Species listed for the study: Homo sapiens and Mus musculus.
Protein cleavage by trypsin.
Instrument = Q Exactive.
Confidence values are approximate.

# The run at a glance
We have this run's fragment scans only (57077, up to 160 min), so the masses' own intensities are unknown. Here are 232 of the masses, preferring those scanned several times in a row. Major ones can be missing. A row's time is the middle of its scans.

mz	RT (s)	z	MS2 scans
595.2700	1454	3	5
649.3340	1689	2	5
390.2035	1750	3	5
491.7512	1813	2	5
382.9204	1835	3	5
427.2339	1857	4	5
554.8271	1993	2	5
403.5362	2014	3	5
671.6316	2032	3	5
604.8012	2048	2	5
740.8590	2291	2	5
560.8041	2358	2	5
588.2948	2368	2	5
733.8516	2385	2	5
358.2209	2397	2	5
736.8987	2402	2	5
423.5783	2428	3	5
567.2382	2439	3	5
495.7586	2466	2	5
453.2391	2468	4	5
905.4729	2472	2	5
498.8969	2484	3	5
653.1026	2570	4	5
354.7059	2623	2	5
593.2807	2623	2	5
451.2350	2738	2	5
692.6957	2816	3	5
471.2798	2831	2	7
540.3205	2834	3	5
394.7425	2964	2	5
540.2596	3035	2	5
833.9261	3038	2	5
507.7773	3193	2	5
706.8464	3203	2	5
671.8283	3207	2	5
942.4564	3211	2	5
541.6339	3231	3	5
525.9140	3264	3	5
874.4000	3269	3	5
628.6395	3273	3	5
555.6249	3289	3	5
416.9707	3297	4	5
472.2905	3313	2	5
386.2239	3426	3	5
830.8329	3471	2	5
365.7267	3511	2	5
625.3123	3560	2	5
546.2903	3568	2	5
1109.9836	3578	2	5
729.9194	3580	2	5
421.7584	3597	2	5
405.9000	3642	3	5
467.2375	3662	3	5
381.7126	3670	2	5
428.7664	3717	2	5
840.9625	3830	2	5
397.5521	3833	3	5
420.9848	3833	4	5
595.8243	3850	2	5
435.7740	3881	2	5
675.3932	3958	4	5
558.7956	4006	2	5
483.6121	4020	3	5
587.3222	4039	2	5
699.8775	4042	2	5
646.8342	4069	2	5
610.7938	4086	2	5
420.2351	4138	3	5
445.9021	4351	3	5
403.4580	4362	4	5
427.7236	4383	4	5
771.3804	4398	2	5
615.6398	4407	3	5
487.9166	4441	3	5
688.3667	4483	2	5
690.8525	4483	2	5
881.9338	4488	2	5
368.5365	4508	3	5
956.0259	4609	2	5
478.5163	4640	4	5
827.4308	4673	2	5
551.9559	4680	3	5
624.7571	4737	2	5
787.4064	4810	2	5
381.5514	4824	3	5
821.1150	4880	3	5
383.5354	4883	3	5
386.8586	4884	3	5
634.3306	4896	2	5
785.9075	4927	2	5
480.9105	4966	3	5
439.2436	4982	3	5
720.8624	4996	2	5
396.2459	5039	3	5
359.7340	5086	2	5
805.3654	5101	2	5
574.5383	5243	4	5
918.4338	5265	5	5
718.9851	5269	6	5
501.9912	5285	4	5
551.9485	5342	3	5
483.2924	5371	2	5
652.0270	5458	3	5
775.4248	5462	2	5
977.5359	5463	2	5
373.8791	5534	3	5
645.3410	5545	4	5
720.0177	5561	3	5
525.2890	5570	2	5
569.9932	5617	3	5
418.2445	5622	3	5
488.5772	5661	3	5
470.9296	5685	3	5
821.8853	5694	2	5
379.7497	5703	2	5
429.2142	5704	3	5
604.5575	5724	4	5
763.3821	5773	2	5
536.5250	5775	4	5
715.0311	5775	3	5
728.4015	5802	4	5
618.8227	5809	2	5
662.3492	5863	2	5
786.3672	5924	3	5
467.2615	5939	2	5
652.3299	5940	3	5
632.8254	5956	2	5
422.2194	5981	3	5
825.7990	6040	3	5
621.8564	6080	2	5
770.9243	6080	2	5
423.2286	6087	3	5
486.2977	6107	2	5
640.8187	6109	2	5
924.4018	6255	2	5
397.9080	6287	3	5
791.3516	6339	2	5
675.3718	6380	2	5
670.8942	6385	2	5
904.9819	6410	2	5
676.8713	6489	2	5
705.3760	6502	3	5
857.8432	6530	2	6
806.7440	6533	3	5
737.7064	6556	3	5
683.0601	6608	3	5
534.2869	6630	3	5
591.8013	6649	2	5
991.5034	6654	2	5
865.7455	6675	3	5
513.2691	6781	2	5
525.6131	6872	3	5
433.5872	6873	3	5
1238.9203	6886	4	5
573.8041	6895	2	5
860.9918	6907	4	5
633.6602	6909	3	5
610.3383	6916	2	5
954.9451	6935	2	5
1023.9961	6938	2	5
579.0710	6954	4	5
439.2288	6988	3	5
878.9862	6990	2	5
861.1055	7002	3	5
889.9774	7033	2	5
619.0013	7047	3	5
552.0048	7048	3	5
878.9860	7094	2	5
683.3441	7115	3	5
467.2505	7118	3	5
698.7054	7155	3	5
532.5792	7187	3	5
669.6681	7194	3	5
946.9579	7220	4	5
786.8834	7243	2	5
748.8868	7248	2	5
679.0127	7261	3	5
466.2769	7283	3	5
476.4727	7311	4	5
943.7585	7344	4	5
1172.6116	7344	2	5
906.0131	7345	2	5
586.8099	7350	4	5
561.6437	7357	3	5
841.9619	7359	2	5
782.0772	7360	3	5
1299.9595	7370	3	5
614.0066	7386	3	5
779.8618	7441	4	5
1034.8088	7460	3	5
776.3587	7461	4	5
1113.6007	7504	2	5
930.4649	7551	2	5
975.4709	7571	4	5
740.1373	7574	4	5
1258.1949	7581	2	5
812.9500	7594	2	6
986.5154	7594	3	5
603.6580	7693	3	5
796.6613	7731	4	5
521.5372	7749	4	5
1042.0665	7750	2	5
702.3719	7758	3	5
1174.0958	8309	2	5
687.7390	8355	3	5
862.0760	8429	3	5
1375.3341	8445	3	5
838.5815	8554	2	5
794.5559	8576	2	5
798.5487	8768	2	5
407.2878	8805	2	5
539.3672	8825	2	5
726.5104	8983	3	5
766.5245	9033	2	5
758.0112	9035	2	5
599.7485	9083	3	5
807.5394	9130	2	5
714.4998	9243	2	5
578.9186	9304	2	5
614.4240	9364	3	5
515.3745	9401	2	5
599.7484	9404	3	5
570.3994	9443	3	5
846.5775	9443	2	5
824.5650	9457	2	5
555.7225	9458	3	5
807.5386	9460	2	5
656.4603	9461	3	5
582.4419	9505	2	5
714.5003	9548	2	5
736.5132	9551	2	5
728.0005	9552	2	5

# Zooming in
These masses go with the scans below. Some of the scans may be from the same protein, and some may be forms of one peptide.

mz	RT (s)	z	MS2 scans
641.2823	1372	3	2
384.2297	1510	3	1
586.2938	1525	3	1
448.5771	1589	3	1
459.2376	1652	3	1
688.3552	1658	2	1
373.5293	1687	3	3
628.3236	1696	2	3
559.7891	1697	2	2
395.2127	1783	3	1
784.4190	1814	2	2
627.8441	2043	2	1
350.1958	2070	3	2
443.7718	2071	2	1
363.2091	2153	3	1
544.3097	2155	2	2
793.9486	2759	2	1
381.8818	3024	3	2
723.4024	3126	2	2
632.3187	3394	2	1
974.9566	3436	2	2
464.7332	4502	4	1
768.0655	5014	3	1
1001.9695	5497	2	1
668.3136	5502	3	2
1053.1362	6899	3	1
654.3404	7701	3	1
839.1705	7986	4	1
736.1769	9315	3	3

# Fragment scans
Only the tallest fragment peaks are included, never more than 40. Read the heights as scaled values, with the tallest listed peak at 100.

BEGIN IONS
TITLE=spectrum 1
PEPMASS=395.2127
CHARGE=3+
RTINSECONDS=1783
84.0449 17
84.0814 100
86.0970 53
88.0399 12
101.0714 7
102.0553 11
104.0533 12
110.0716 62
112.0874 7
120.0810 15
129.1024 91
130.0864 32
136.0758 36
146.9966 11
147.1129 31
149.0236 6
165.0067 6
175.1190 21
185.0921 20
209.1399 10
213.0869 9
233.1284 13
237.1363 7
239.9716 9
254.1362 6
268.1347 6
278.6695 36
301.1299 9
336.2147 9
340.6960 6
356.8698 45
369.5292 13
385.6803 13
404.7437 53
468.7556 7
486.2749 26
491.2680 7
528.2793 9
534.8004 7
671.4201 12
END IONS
Peak identities: 84.0814 -> K-NH3 immonium, 86.0970 -> L/I immonium, 88.0399 -> a1, 110.0716 -> H immonium, 112.0874 -> R-NH3 immonium, 129.1024 -> y1-H2O, 130.0864 -> y1-NH3, 136.0758 -> Y immonium, 147.1129 -> y1, 185.0921 -> a2, 213.0869 -> b2, 301.1299 -> internal YH, 336.2147 -> y6 2+, 356.8698 -> y9 3+, 404.7437 -> y7 2+, 486.2749 -> y8 2+, 534.8004 -> y9 2+, 671.4201 -> y6
Leading candidate: DPYHGRPLTK [0.99]

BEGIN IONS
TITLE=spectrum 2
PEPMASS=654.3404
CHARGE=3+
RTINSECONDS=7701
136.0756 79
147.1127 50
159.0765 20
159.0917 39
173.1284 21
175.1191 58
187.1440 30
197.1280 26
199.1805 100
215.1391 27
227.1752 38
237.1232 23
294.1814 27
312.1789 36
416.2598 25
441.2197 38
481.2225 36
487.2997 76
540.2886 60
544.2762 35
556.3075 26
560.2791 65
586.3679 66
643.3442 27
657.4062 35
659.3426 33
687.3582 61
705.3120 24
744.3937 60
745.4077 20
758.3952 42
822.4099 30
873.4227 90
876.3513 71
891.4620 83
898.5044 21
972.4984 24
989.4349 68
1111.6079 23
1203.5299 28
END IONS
Peak identities: 136.0756 -> Y immonium, 147.1127 -> y1, 199.1805 -> a2, 227.1752 -> b2, 294.1814 -> y2, 544.2762 -> y4, 643.3442 -> y5, 744.3937 -> y6, 891.4620 -> y7
Leading candidate: IISAASEGGANVFTVSYFK [0.90]

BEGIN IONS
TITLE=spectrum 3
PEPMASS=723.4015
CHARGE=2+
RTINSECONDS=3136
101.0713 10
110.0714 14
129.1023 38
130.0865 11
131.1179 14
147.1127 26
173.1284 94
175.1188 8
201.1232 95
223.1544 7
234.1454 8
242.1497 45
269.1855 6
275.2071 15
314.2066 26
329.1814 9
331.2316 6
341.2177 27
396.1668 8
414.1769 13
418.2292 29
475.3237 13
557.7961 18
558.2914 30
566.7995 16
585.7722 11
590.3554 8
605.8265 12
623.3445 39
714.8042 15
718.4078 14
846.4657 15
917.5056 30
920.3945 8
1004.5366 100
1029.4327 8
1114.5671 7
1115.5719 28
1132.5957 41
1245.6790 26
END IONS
Peak identities: 101.0713 -> Q immonium, 129.1023 -> y1-H2O, 130.0865 -> y1-NH3, 147.1127 -> y1, 173.1284 -> a2, 201.1232 -> b2, 242.1497 -> internal IQ, 275.2071 -> y2, 314.2066 -> b3, 329.1814 -> internal IQS, 475.3237 -> y4, 557.7961 -> y10-H2O 2+, 558.2914 -> y10-NH3 2+, 566.7995 -> y10 2+, 590.3554 -> y5, 623.3445 -> y11 2+, 718.4078 -> y6, 846.4657 -> y7, 917.5056 -> y8, 1004.5366 -> y9, 1115.5719 -> y10-NH3, 1132.5957 -> y10, 1245.6790 -> y11
Leading candidate: SIIQSAQQDSIKK [0.99]

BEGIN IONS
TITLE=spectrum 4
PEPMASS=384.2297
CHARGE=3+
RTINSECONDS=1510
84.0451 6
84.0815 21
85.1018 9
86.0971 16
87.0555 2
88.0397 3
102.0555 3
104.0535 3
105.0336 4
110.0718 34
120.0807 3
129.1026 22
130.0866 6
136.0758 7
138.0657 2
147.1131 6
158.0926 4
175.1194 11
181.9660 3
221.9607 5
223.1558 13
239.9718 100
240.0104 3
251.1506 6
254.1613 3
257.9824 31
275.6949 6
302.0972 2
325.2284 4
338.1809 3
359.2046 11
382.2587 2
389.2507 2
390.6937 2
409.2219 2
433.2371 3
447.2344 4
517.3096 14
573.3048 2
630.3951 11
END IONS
Peak identities: 84.0815 -> K-NH3 immonium, 88.0397 -> D immonium, 158.0926 -> y1-NH3, 175.1194 -> y1, 254.1613 -> b2, 359.2046 -> y3, 382.2587 -> b3, 573.3048 -> y5
Leading candidate: RPKPVVDPSR [0.90]

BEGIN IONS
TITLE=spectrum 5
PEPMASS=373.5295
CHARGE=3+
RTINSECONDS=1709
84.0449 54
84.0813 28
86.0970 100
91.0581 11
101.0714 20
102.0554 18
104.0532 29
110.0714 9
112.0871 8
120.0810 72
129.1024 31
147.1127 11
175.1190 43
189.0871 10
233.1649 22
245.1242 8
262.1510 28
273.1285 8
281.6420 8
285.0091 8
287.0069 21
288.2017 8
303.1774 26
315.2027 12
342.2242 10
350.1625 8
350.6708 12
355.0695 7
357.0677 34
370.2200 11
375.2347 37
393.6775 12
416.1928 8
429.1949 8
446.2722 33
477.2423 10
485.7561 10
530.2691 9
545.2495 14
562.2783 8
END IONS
Peak identities: 84.0449 -> E-H2O immonium, 86.0970 -> L/I immonium, 101.0714 -> Q immonium, 102.0554 -> E immonium, 104.0532 -> M immonium, 112.0871 -> R-NH3 immonium, 175.1190 -> y1, 245.1242 -> y2-NH3, 262.1510 -> y2, 273.1285 -> b4 2+, 375.2347 -> y3, 446.2722 -> y4, 485.7561 -> y8-NH3 2+, 545.2495 -> b4
Leading candidate: MREQQALSR [0.99]

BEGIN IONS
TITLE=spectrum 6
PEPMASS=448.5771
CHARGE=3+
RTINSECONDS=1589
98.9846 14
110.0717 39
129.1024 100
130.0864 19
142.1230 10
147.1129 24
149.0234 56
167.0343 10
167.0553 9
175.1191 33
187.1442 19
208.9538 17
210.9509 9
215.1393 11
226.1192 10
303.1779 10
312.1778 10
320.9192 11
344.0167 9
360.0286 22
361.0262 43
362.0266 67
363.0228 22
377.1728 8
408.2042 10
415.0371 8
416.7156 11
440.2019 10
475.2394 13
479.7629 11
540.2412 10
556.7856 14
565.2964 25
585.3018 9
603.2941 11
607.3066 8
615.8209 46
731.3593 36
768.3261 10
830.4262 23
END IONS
Peak identities: 110.0717 -> H immonium, 175.1191 -> y1, 187.1442 -> a2, 215.1393 -> b2, 312.1778 -> y2, 475.2394 -> y3, 479.7629 -> y7 2+, 556.7856 -> y9-NH3 2+, 565.2964 -> y9 2+, 585.3018 -> b10 2+, 603.2941 -> y4, 607.3066 -> y10-NH3 2+, 615.8209 -> y10 2+, 731.3593 -> y5, 830.4262 -> y6
Leading candidate: LTGNKVQQYHR [0.99]

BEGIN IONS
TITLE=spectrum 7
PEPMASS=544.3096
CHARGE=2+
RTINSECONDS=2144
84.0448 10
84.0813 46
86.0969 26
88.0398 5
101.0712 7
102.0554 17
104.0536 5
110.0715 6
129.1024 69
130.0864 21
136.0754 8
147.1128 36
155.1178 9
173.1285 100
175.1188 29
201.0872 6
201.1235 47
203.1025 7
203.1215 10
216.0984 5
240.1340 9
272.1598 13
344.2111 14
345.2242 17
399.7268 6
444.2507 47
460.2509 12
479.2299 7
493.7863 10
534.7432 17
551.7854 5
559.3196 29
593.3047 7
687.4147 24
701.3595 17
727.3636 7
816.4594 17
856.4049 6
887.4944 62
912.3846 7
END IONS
Peak identities: 84.0448 -> E-H2O immonium, 84.0813 -> K-NH3 immonium, 88.0398 -> D immonium, 102.0554 -> E immonium, 173.1285 -> a2, 175.1188 -> y1, 201.0872 -> internal AE, 201.1235 -> b2, 272.1598 -> b3, 344.2111 -> y6 2+, 345.2242 -> y3, 399.7268 -> y7-H2O 2+, 444.2507 -> y8 2+, 460.2509 -> y4, 493.7863 -> y9 2+, 559.3196 -> y5, 687.4147 -> y6, 816.4594 -> y7, 887.4944 -> y8
Leading candidate: TVAEKVDAVR [0.99]

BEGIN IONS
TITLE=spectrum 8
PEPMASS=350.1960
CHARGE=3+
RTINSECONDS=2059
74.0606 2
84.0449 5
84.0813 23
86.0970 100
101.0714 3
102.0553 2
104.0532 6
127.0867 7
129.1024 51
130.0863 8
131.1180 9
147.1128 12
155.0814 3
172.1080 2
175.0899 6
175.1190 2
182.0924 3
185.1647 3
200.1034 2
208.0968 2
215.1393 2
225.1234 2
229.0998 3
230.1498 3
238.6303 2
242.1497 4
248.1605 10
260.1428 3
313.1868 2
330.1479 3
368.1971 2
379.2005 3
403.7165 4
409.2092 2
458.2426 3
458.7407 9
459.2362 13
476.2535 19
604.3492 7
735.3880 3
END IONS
Peak identities: 74.0606 -> y1 2+, 84.0449 -> Q-NH3 immonium, 84.0813 -> K-NH3 immonium, 86.0970 -> L/I immonium, 101.0714 -> Q immonium, 104.0532 -> M immonium, 129.1024 -> y1-H2O, 130.0863 -> y1-NH3, 147.1128 -> y1, 172.1080 -> internal QA-CO, 200.1034 -> internal QA, 225.1234 -> b2-NH3, 229.0998 -> internal PM, 230.1498 -> y2-H2O, 238.6303 -> y4 2+, 242.1497 -> b2, 248.1605 -> y2, 260.1428 -> internal MK, 313.1868 -> b3, 330.1479 -> internal PMT, 368.1971 -> y6 2+, 379.2005 -> y3, 403.7165 -> y7 2+, 458.2426 -> y4-H2O, 458.7407 -> y8-H2O 2+, 459.2362 -> internal QAMK, 476.2535 -> y4, 604.3492 -> y5, 735.3880 -> y6
Leading candidate: IQAMKPMTK picked at isotope +1 [0.90]

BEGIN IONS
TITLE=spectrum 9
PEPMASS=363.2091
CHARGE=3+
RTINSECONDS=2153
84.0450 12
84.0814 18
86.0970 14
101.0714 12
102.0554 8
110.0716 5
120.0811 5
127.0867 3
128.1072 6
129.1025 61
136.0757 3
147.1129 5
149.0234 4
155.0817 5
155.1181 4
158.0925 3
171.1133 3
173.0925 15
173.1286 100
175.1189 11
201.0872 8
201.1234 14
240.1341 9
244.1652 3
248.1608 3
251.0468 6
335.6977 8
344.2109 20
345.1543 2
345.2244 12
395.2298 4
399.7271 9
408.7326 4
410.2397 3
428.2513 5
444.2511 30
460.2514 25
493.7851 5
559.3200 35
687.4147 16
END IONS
The same neutral mass as scan 7, in a different charge state and at about the same time. The peaks in common include scan 7's y1, y3, y4, y5, y6, y6 2+, y8 2+ and y9 2+.
Peak identities: 84.0450 -> E-H2O immonium, 84.0814 -> K-NH3 immonium, 102.0554 -> E immonium, 158.0925 -> y1-NH3, 171.1133 -> internal VA, 173.0925 -> internal AE-CO, 173.1286 -> a2, 175.1189 -> y1, 201.0872 -> internal AE, 201.1234 -> b2, 244.1652 -> a3, 335.6977 -> y6-NH3 2+, 344.2109 -> y6 2+, 345.2244 -> y3, 399.7271 -> y7-H2O 2+, 408.7326 -> y7 2+, 428.2513 -> internal VAEK, 444.2511 -> y8 2+, 460.2514 -> y4, 493.7851 -> y9 2+, 559.3200 -> y5, 687.4147 -> y6
Leading candidate: TVAEKVDAVR [0.99]

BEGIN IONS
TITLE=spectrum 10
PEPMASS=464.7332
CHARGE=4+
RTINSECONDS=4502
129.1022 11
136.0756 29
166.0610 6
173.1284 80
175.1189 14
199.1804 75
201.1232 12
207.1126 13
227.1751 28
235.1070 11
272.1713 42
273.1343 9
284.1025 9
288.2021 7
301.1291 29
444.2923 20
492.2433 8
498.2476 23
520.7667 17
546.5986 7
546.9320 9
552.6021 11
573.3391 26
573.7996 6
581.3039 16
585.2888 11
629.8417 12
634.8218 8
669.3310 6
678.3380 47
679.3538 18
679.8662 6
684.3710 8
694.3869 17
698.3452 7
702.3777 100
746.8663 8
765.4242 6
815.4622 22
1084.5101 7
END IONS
Peak identities: 136.0756 -> Y immonium, 173.1284 -> a2, 175.1189 -> y1, 201.1232 -> b2, 272.1713 -> y2, 498.2476 -> y12 3+, 520.7667 -> y8 2+, 552.6021 -> y13 3+, 585.2888 -> y9 2+, 634.8218 -> y10 2+, 669.3310 -> b6-H2O, 678.3380 -> y11 2+, 698.3452 -> y6, 746.8663 -> y12 2+
Leading candidate: SLYHSVEWRPAEEPR [0.99]

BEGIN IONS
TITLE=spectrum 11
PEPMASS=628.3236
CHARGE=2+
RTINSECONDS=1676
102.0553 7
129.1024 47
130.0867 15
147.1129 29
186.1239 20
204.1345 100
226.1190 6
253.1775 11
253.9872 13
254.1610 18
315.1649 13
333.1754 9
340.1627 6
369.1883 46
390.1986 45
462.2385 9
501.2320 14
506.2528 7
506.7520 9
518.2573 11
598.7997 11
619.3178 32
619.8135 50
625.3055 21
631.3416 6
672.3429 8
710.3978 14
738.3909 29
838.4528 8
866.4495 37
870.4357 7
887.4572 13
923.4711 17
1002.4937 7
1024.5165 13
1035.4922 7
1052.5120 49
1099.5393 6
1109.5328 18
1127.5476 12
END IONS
Peak identities: 102.0553 -> E immonium, 129.1024 -> y1-H2O, 130.0867 -> y1-NH3, 147.1129 -> y1, 186.1239 -> y2-H2O, 204.1345 -> y2, 254.1610 -> b2, 315.1649 -> y3-H2O, 333.1754 -> y3, 369.1883 -> b3, 390.1986 -> y4, 462.2385 -> b8 2+, 501.2320 -> y5-NH3, 518.2573 -> y5, 619.3178 -> precursor-H2O 2+, 619.8135 -> precursor-NH3 2+, 625.3055 -> b5, 631.3416 -> y6, 710.3978 -> a6, 738.3909 -> b6, 838.4528 -> a7, 866.4495 -> b7, 870.4357 -> y8-NH3, 887.4572 -> y8, 923.4711 -> b8, 1002.4937 -> y9, 1024.5165 -> a9, 1035.4922 -> b9-NH3, 1052.5120 -> b9, 1099.5393 -> y10, 1109.5328 -> b10
Leading candidate: RPDQQLQGEGK [0.99]

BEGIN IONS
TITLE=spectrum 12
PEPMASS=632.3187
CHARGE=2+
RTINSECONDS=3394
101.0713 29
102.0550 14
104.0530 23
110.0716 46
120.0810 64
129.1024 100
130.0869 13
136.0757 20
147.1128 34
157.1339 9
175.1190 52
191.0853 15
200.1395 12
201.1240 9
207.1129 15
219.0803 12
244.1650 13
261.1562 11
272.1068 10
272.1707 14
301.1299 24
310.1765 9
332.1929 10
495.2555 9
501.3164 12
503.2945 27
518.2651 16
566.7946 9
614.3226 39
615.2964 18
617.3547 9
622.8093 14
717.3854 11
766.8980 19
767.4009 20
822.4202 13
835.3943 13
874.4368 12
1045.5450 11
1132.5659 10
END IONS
Peak identities: 102.0550 -> E immonium, 104.0530 -> M immonium, 129.1024 -> y1-H2O, 130.0869 -> y1-NH3, 147.1128 -> y1, 191.0853 -> a2, 219.0803 -> b2, 261.1562 -> y2, 272.1068 -> b3-H2O, 566.7946 -> y10 2+, 617.3547 -> y5, 1045.5450 -> y9, 1132.5659 -> y10
Leading candidate: MSAEDIEKVNK [0.99]

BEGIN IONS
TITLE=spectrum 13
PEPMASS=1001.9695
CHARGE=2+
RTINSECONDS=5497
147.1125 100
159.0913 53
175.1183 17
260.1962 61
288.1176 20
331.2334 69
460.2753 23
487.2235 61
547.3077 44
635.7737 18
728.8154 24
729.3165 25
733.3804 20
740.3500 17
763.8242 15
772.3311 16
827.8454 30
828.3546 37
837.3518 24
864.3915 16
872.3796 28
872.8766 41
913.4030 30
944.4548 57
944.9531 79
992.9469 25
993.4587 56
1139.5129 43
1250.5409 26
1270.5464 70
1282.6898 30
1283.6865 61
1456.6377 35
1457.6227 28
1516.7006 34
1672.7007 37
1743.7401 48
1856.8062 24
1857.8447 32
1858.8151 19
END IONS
Peak identities: 147.1125 -> y1, 159.0913 -> W immonium, 260.1962 -> y2, 288.1176 -> internal SEA, 331.2334 -> y3, 460.2753 -> y4, 487.2235 -> b4, 547.3077 -> y5, 635.7737 -> b12 2+, 728.8154 -> b13 2+, 729.3165 -> b13 2+ 13C, 733.3804 -> y6, 763.8242 -> b14-NH3 2+, 772.3311 -> b14 2+, 827.8454 -> b15-H2O 2+, 828.3546 -> b15-NH3 2+, 872.3796 -> b16 2+, 872.8766 -> b16 2+ 13C, 913.4030 -> b9, 944.4548 -> y17 2+, 944.9531 -> y17 2+ 13C, 992.9469 -> precursor-H2O 2+, 993.4587 -> y8, 1139.5129 -> b11, 1270.5464 -> b12, 1456.6377 -> b13, 1516.7006 -> y14, 1672.7007 -> b15, 1743.7401 -> b16, 1856.8062 -> b17
Leading candidate: DNTRPGANSPEMWSEAIK [0.99]

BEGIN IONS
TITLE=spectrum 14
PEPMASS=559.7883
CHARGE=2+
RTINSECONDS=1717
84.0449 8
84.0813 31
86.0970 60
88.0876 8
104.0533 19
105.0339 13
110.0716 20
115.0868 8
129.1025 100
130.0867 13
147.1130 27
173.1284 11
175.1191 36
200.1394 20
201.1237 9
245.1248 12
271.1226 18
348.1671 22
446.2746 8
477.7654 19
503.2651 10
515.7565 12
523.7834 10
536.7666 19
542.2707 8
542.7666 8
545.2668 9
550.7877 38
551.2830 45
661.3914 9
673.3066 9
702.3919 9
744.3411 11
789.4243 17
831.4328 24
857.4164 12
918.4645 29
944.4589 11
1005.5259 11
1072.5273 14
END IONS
Peak identities: 84.0449 -> E-H2O immonium, 86.0970 -> L/I immonium, 104.0533 -> M immonium, 173.1284 -> internal LS-CO, 175.1191 -> y1, 201.1237 -> internal LS, 245.1248 -> y2-NH3, 271.1226 -> b2-NH3, 446.2746 -> y4, 542.2707 -> internal REQQ, 550.7877 -> precursor-H2O 2+, 551.2830 -> precursor-NH3 2+, 673.3066 -> b5, 702.3919 -> y6, 744.3411 -> b6, 831.4328 -> y7, 857.4164 -> b7, 944.4589 -> b8
Leading candidate: MREQQALSR [0.99]

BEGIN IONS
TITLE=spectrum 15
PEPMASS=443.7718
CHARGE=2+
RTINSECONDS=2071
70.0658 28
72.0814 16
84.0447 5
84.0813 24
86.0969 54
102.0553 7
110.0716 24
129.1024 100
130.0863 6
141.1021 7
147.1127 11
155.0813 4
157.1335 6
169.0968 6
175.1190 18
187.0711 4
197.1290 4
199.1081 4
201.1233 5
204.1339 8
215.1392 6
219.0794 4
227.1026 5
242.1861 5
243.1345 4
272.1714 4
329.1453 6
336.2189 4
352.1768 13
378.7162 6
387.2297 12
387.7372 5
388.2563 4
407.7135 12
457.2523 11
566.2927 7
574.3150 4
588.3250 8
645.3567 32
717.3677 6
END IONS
Peak identities: 84.0813 -> K-NH3 immonium, 86.0969 -> L/I immonium, 129.1024 -> y1-H2O, 130.0863 -> y1-NH3, 147.1127 -> y1, 204.1339 -> y2, 242.1861 -> b2, 329.1453 -> internal AADA, 378.7162 -> y8-NH3 2+, 387.2297 -> y8 2+, 388.2563 -> y4, 574.3150 -> y6, 645.3567 -> y7
Leading candidate: LKAADALGK [0.99]

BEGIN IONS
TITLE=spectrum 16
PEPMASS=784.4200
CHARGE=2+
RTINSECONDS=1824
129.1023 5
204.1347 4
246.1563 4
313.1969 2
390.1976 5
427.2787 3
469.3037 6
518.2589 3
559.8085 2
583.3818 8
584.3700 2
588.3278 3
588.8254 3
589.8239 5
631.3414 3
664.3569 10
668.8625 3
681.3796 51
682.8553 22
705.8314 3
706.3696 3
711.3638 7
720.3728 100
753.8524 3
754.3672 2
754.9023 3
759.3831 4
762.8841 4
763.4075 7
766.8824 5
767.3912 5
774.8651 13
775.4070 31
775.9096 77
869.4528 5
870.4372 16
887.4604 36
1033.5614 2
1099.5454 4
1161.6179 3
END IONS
Relative to scan 11, this peptide measures about 312.19 Da heavier. Recurring here: that scan's y2, y4, y5, y6, y8 and y10. Shifted by that mass: scan 11's b3 to 681.3796 (b6 here).
Peak identities: 129.1023 -> a2, 204.1347 -> y2, 313.1969 -> b3, 390.1976 -> y4, 469.3037 -> b4, 518.2589 -> y5, 589.8239 -> b10 2+, 631.3414 -> y6, 664.3569 -> b6-NH3, 681.3796 -> b6, 682.8553 -> b12 2+, 706.3696 -> y12 2+, 711.3638 -> b13 2+, 775.4070 -> precursor-H2O 2+, 775.9096 -> precursor-NH3 2+, 869.4528 -> y8-H2O, 870.4372 -> y8-NH3, 887.4604 -> y8, 1033.5614 -> b9-NH3, 1099.5454 -> y10, 1161.6179 -> b10-NH3
Leading candidate: VGRRPDQQLQGEGK [0.99]

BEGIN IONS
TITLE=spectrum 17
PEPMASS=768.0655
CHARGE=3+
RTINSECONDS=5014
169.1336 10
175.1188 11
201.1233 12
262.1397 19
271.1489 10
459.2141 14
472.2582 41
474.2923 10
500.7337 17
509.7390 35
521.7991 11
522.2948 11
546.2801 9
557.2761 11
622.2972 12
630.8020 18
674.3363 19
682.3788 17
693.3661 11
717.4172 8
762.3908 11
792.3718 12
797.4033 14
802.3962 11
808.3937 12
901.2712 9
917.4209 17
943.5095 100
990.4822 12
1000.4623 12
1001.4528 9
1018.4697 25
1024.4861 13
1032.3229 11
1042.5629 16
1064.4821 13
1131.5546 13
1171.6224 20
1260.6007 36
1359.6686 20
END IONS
Peak identities: 262.1397 -> y2, 271.1489 -> b2, 459.2141 -> b8 2+, 472.2582 -> y8 2+, 474.2923 -> y4, 500.7337 -> b9-H2O 2+, 509.7390 -> b9 2+, 521.7991 -> y9 2+, 546.2801 -> b5, 557.2761 -> b10-H2O 2+, 630.8020 -> b11 2+, 674.3363 -> b6, 682.3788 -> internal PEKDLV, 717.4172 -> y6, 762.3908 -> precursor-NH3 3+, 802.3962 -> b7, 917.4209 -> b8, 943.5095 -> y8, 1000.4623 -> b9-H2O, 1001.4528 -> b9-NH3, 1018.4697 -> b9, 1131.5546 -> b10, 1171.6224 -> y10, 1260.6007 -> b11, 1359.6686 -> b12
Leading candidate: NRFGAQQDTIEVPEKDLVDK [0.90]

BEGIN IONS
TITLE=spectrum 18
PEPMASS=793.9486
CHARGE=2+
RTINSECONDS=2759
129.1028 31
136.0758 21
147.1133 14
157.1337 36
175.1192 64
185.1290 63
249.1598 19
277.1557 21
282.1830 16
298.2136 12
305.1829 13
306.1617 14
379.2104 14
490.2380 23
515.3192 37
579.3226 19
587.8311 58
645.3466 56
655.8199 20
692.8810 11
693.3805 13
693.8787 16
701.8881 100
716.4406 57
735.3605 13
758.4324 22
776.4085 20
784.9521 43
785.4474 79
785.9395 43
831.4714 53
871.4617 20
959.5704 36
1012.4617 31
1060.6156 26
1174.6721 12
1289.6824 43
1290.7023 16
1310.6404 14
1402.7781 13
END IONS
Peak identities: 157.1337 -> a2, 175.1192 -> y1, 185.1290 -> b2, 298.2136 -> b3, 579.3226 -> y10-NH3 2+, 587.8311 -> y10 2+, 645.3466 -> y11 2+, 692.8810 -> y12-H2O 2+, 693.3805 -> y12-NH3 2+, 693.8787 -> y12-NH3 2+ 13C, 701.8881 -> y12 2+, 716.4406 -> y6, 758.4324 -> y13 2+, 784.9521 -> precursor-H2O 2+, 785.4474 -> precursor-NH3 2+, 831.4714 -> y7, 871.4617 -> b8, 959.5704 -> y8, 1060.6156 -> y9, 1174.6721 -> y10, 1289.6824 -> y11, 1402.7781 -> y12
Leading candidate: ALLDNTKDKNTVVR [0.99]

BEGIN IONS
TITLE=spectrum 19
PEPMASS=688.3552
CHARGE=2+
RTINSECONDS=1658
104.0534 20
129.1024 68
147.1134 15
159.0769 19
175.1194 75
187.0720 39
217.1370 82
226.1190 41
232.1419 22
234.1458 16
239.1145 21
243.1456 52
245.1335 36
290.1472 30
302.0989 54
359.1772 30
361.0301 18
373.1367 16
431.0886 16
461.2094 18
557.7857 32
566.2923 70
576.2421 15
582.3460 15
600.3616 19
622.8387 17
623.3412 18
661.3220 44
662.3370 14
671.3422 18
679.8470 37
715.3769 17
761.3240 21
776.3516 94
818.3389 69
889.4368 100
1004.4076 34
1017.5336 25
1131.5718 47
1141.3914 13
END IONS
Peak identities: 104.0534 -> M immonium, 175.1194 -> y1, 217.1370 -> a2, 243.1456 -> internal NK, 245.1335 -> b2, 290.1472 -> y2, 359.1772 -> b3, 557.7857 -> y9-NH3 2+, 566.2923 -> y9 2+, 582.3460 -> b5-H2O, 600.3616 -> b5, 622.8387 -> y10 2+, 623.3412 -> y10 2+ 13C, 661.3220 -> y5, 679.8470 -> precursor-NH3 2+, 715.3769 -> b6, 776.3516 -> y6, 889.4368 -> y7, 1017.5336 -> y8, 1131.5718 -> y9
Leading candidate: MINKIDKNEDR [0.99]
Further peaks fit a co-eluting peptide: DADADAGGGADGGDGR (2+), giving 187.0720 -> b2, 232.1419 -> y2, 302.0989 -> b3, 373.1367 -> b4, 461.2094 -> y5, 576.2421 -> y6, 761.3240 -> y9, 818.3389 -> y10, 1004.4076 -> y12

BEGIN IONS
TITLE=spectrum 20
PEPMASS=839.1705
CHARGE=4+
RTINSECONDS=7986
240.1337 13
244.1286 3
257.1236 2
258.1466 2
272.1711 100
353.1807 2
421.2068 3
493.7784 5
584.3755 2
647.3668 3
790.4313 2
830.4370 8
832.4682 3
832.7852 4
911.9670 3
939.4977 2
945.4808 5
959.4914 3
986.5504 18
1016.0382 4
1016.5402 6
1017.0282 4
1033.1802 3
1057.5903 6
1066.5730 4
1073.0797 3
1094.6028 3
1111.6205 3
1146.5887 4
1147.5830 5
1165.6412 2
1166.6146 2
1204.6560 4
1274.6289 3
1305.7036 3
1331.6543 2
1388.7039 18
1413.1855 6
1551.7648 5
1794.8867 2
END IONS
Peak identities: 240.1337 -> b2-H2O, 244.1286 -> internal DK, 258.1466 -> b2, 272.1711 -> y2, 421.2068 -> b3, 830.4370 -> y14 2+, 911.9670 -> y15 2+
Leading candidate: EKYDTDFYILDKYPLAVRPFYTMPDPR [0.60]
Further peaks fit a co-eluting peptide: VETGVLKPGMVVTFAPVNVTTEVK (3+), giving 790.4313 -> y7, 986.5504 -> y9, 1057.5903 -> y10, 1111.6205 -> b11, 1204.6560 -> y11, 1305.7036 -> y12

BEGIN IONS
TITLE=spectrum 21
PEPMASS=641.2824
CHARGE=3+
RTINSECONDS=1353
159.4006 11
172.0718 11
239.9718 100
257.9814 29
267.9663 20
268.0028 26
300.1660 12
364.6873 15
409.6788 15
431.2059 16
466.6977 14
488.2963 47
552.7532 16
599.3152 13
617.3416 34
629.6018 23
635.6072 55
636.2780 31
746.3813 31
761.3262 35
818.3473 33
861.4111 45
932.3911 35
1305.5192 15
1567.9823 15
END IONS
Peak identities: 172.0718 -> internal NG, 300.1660 -> y5-H2O 2+, 364.6873 -> y6-H2O 2+, 409.6788 -> b7 2+, 431.2059 -> y7 2+, 466.6977 -> b8 2+, 488.2963 -> y4, 552.7532 -> y9 2+, 617.3416 -> y5, 635.6072 -> precursor-NH3 3+, 746.3813 -> y6, 761.3262 -> b6, 818.3473 -> b7, 861.4111 -> y7, 932.3911 -> b8, 1305.5192 -> b11
Leading candidate: MERETNGNEDEEGRQK [0.90]

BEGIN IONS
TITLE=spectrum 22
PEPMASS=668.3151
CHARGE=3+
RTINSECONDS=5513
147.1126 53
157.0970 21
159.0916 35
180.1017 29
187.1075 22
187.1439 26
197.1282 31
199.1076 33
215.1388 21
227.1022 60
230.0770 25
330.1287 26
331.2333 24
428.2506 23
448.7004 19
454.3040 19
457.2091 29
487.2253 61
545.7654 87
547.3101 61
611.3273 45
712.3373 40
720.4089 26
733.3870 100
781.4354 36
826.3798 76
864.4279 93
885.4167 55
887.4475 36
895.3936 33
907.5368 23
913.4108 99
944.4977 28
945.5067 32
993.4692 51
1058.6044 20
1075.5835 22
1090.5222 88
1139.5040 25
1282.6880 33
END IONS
The same neutral mass as scan 13, in a different charge state and at about the same time. The peaks in common include that scan's b4, b9, b11, y1, y3, y5, y6 and y8.
Peak identities: 147.1126 -> y1, 159.0916 -> W immonium, 199.1076 -> internal PE-CO, 227.1022 -> internal PE, 230.0770 -> b2, 331.2333 -> y3, 448.7004 -> b9-NH3 2+, 457.2091 -> b9 2+, 487.2253 -> b4, 545.7654 -> y9 2+, 547.3101 -> y5, 712.3373 -> b7, 733.3870 -> y6, 826.3798 -> b8, 864.4279 -> y7, 885.4167 -> a9, 895.3936 -> b9-H2O, 913.4108 -> b9, 993.4692 -> y8, 1090.5222 -> y9, 1139.5040 -> b11
Leading candidate: DNTRPGANSPEMWSEAIK [0.99]

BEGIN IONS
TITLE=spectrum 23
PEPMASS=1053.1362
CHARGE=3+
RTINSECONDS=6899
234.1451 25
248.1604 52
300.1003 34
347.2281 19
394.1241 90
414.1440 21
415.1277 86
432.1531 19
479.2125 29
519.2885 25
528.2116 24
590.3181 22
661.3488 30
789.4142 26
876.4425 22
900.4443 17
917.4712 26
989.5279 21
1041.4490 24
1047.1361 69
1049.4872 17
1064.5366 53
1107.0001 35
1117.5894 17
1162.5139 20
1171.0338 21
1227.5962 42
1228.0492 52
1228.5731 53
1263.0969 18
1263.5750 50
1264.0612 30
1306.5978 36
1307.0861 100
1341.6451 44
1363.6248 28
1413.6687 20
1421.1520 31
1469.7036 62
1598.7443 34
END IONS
Peak identities: 248.1604 -> y2, 300.1003 -> b3-NH3, 414.1440 -> b4-H2O, 415.1277 -> b4-NH3, 432.1531 -> b4, 519.2885 -> y4, 528.2116 -> b5-NH3, 876.4425 -> y7, 989.5279 -> y8, 1047.1361 -> precursor-H2O 3+, 1049.4872 -> y17 2+, 1107.0001 -> y18 2+, 1117.5894 -> y9, 1162.5139 -> y19-NH3 2+, 1171.0338 -> y19 2+, 1228.0492 -> y20 2+, 1263.5750 -> y21 2+, 1307.0861 -> y22 2+, 1363.6248 -> y23 2+, 1421.1520 -> y24 2+
Leading candidate: QGMDLSANQDEETDQ[Deamidated]ETFQLEIDRDTK [0.70]

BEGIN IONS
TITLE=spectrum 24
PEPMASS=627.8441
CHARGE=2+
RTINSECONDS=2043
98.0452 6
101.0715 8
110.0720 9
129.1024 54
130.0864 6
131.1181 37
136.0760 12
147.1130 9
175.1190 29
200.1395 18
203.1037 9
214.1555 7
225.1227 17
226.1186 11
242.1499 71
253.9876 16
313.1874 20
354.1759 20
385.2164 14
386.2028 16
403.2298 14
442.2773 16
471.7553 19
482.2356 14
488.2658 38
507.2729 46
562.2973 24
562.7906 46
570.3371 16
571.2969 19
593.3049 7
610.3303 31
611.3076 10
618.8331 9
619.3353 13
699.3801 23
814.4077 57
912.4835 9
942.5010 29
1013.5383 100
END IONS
Peak identities: 101.0715 -> Q immonium, 175.1190 -> y1, 200.1395 -> internal AK, 214.1555 -> a2, 225.1227 -> b2-NH3, 242.1499 -> b2, 313.1874 -> b3, 442.2773 -> y4, 471.7553 -> y8 2+, 507.2729 -> y9 2+, 562.2973 -> y10-H2O 2+, 562.7906 -> y10-NH3 2+, 570.3371 -> y5, 571.2969 -> y10 2+, 618.8331 -> precursor-H2O 2+, 619.3353 -> precursor-NH3 2+, 699.3801 -> y6, 814.4077 -> y7, 942.5010 -> y8, 1013.5383 -> y9
Leading candidate: LQAKDEQGPIR [0.99]

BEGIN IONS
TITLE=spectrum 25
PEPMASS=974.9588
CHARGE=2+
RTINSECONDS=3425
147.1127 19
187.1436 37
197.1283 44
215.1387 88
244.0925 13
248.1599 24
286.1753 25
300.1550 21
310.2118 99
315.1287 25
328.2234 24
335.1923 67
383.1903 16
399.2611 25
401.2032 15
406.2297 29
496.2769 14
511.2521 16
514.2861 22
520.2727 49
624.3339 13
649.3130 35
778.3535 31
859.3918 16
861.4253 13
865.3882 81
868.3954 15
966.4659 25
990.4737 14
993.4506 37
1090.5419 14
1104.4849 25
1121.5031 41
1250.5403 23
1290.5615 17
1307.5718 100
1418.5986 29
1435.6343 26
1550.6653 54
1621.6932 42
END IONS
Peak identities: 147.1127 -> y1, 187.1436 -> a2, 197.1283 -> b2-H2O, 215.1387 -> b2, 244.0925 -> internal DQ, 248.1599 -> y2, 286.1753 -> internal TIA, 300.1550 -> internal IAD, 310.2118 -> b3-H2O, 315.1287 -> internal ADQ, 328.2234 -> b3, 335.1923 -> y3, 399.2611 -> b4, 401.2032 -> internal TIAD, 406.2297 -> y4, 496.2769 -> b5-H2O, 514.2861 -> b5, 520.2727 -> y5, 624.3339 -> b6-H2O, 649.3130 -> y6, 778.3535 -> y7, 865.3882 -> y8, 993.4506 -> y9, 1104.4849 -> y10-NH3, 1121.5031 -> y10, 1250.5403 -> y11, 1307.5718 -> y12, 1418.5986 -> y13-NH3, 1435.6343 -> y13, 1550.6653 -> y14, 1621.6932 -> y15
Leading candidate: ITIADQGEQQSEENASTK [0.99]

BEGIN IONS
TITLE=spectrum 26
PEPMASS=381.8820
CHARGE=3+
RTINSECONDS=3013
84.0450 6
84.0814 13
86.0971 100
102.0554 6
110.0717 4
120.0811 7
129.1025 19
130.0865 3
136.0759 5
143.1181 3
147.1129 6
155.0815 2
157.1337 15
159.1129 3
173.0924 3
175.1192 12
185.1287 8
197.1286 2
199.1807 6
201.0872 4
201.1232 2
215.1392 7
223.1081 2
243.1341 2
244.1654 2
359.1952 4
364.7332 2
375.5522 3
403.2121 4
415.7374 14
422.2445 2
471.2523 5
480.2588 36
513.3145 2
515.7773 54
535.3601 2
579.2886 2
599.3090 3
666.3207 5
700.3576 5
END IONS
Peak identities: 84.0450 -> E-H2O immonium, 86.0971 -> L/I immonium, 102.0554 -> E immonium, 157.1337 -> a2, 173.0924 -> internal AE-CO, 175.1192 -> y1, 185.1287 -> b2, 197.1286 -> internal LT-H2O, 201.0872 -> internal AE, 215.1392 -> internal LT, 243.1341 -> internal EL, 359.1952 -> y6 2+, 403.2121 -> y3, 415.7374 -> y7 2+, 471.2523 -> y8-H2O 2+, 480.2588 -> y8 2+, 515.7773 -> y9 2+, 599.3090 -> y5-NH3, 700.3576 -> y6-NH3
Leading candidate: LAELTGRPMR [0.99]

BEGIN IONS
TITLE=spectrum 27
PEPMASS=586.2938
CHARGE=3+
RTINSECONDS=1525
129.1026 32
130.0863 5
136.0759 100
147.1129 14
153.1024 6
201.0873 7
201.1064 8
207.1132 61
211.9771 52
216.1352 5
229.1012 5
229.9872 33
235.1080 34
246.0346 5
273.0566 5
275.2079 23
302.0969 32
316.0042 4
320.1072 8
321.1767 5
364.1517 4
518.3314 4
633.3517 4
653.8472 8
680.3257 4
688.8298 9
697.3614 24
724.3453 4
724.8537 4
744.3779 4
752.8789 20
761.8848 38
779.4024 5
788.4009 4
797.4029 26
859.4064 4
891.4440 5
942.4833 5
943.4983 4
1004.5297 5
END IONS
Peak identities: 129.1026 -> y1-H2O, 130.0863 -> y1-NH3, 147.1129 -> y1, 207.1132 -> b3 2+, 275.2079 -> y2, 744.3779 -> b6, 797.4029 -> b7-H2O
Leading candidate: QQRMTVAFEFEDKK [0.65]

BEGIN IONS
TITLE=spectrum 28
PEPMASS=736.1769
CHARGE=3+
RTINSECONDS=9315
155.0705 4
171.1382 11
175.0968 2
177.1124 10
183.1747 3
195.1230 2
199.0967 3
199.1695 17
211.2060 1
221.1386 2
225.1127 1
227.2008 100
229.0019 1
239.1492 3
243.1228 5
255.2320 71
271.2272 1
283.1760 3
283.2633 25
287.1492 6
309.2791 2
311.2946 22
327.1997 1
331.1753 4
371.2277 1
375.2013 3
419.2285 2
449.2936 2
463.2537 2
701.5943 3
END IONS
Peak identities: none made
Leading candidate: unidentified

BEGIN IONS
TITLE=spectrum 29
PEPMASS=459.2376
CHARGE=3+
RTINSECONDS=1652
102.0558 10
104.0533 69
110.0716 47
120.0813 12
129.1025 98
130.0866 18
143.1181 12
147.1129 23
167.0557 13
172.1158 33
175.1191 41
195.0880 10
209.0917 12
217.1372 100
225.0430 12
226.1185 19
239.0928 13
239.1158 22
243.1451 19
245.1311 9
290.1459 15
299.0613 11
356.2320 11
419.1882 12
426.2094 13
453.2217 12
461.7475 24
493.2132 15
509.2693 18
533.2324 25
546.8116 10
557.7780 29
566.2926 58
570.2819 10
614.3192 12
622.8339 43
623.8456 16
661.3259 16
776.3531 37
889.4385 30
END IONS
Same neutral mass as scan 19, in a different charge state and at about the same time. Recurring here: scan 19's b2, y1, y2, y5, y6, y7, y9 2+ and y10 2+.
Peak identities: 102.0558 -> E immonium, 104.0533 -> M immonium, 175.1191 -> y1, 217.1372 -> a2, 243.1451 -> internal NK, 245.1311 -> b2, 290.1459 -> y2, 356.2320 -> internal INK, 419.1882 -> y3, 509.2693 -> y8 2+, 533.2324 -> y4, 557.7780 -> y9-NH3 2+, 566.2926 -> y9 2+, 614.3192 -> y10-NH3 2+, 622.8339 -> y10 2+, 661.3259 -> y5, 776.3531 -> y6, 889.4385 -> y7
Leading candidate: MINKIDKNEDR [0.99]

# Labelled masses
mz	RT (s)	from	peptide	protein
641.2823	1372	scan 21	MERETNGNEDEEGRQK	DDX23
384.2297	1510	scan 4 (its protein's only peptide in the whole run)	RPKPVVDPSR	PAK6 (rests on one peptide)
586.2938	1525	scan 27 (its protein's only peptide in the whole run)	QQRMTVAFEFEDKK (uncertain)	LRRC7, if the peptide is right (rests on one peptide)
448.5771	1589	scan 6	LTGNKVQQYHR	GCN1
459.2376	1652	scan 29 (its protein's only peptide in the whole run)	MINKIDKNEDR	MED15 (rests on one peptide)
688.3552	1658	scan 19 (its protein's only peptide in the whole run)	MINKIDKNEDR	MED15 (rests on one peptide)
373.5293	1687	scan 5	MREQQALSR	COLGALT1
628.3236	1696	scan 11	RPDQQLQGEGK	SERBP1
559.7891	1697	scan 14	MREQQALSR	COLGALT1
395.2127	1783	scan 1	DPYHGRPLTK	COLGALT1
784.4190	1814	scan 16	VGRRPDQQLQGEGK	SERBP1
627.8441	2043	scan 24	LQAKDEQGPIR	SCYL1
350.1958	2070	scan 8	IQAMKPMTK picked at isotope +1	ARL6IP4
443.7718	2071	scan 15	LKAADALGK	GCN1
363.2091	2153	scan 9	TVAEKVDAVR	BRCC3
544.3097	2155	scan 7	TVAEKVDAVR	BRCC3
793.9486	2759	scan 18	ALLDNTKDKNTVVR	GCN1
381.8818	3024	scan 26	LAELTGRPMR	BRCC3
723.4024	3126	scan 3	SIIQSAQQDSIKK	GCN1
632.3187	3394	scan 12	MSAEDIEKVNK	MCTS1 (or a close relative)
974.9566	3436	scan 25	ITIADQGEQQSEENASTK	POLR2M
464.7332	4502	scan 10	SLYHSVEWRPAEEPR	COLGALT1
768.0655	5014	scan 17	NRFGAQQDTIEVPEKDLVDK	MCM2
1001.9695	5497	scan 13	DNTRPGANSPEMWSEAIK	DDX1
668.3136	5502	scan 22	DNTRPGANSPEMWSEAIK	DDX1
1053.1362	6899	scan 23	QGMDLSANQDEETDQ[Deamidated]ETFQLEIDRDTK (uncertain)	FSCN1, if the peptide is right
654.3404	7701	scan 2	IISAASEGGANVFTVSYFK	DARS1
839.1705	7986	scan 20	EKYDTDFYILDKYPLAVRPFYTMPDPR (uncertain)	DARS1, if the peptide is right
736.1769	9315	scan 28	unknown	-

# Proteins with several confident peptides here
- Scans 1, 5, 10 and 14: 3 peptides of Procollagen galactosyltransferase 1 (COLGALT1, Q8NBJ5). These scans cover residues 110-124, 398-407 and 594-602 of its 622 residues.
- Scans 3, 6, 15 and 18: 4 peptides of Stalled ribosome sensor GCN1 (GCN1, Q92616). These scans cover residues 557-567, 777-789, 2365-2373 and 2596-2609 of its 2671 residues.
- Scans 7, 9 and 26: 2 peptides of Lys-63-specific deubiquitinase BRCC36 (BRCC3, P46736). These scans cover residues 61-70 and 107-116 of its 316 residues.
- Scans 11 and 16: 2 peptides of SERPINE1 mRNA-binding protein 1 (SERBP1, Q8NC51). These scans cover residues 109-122 of its 408 residues.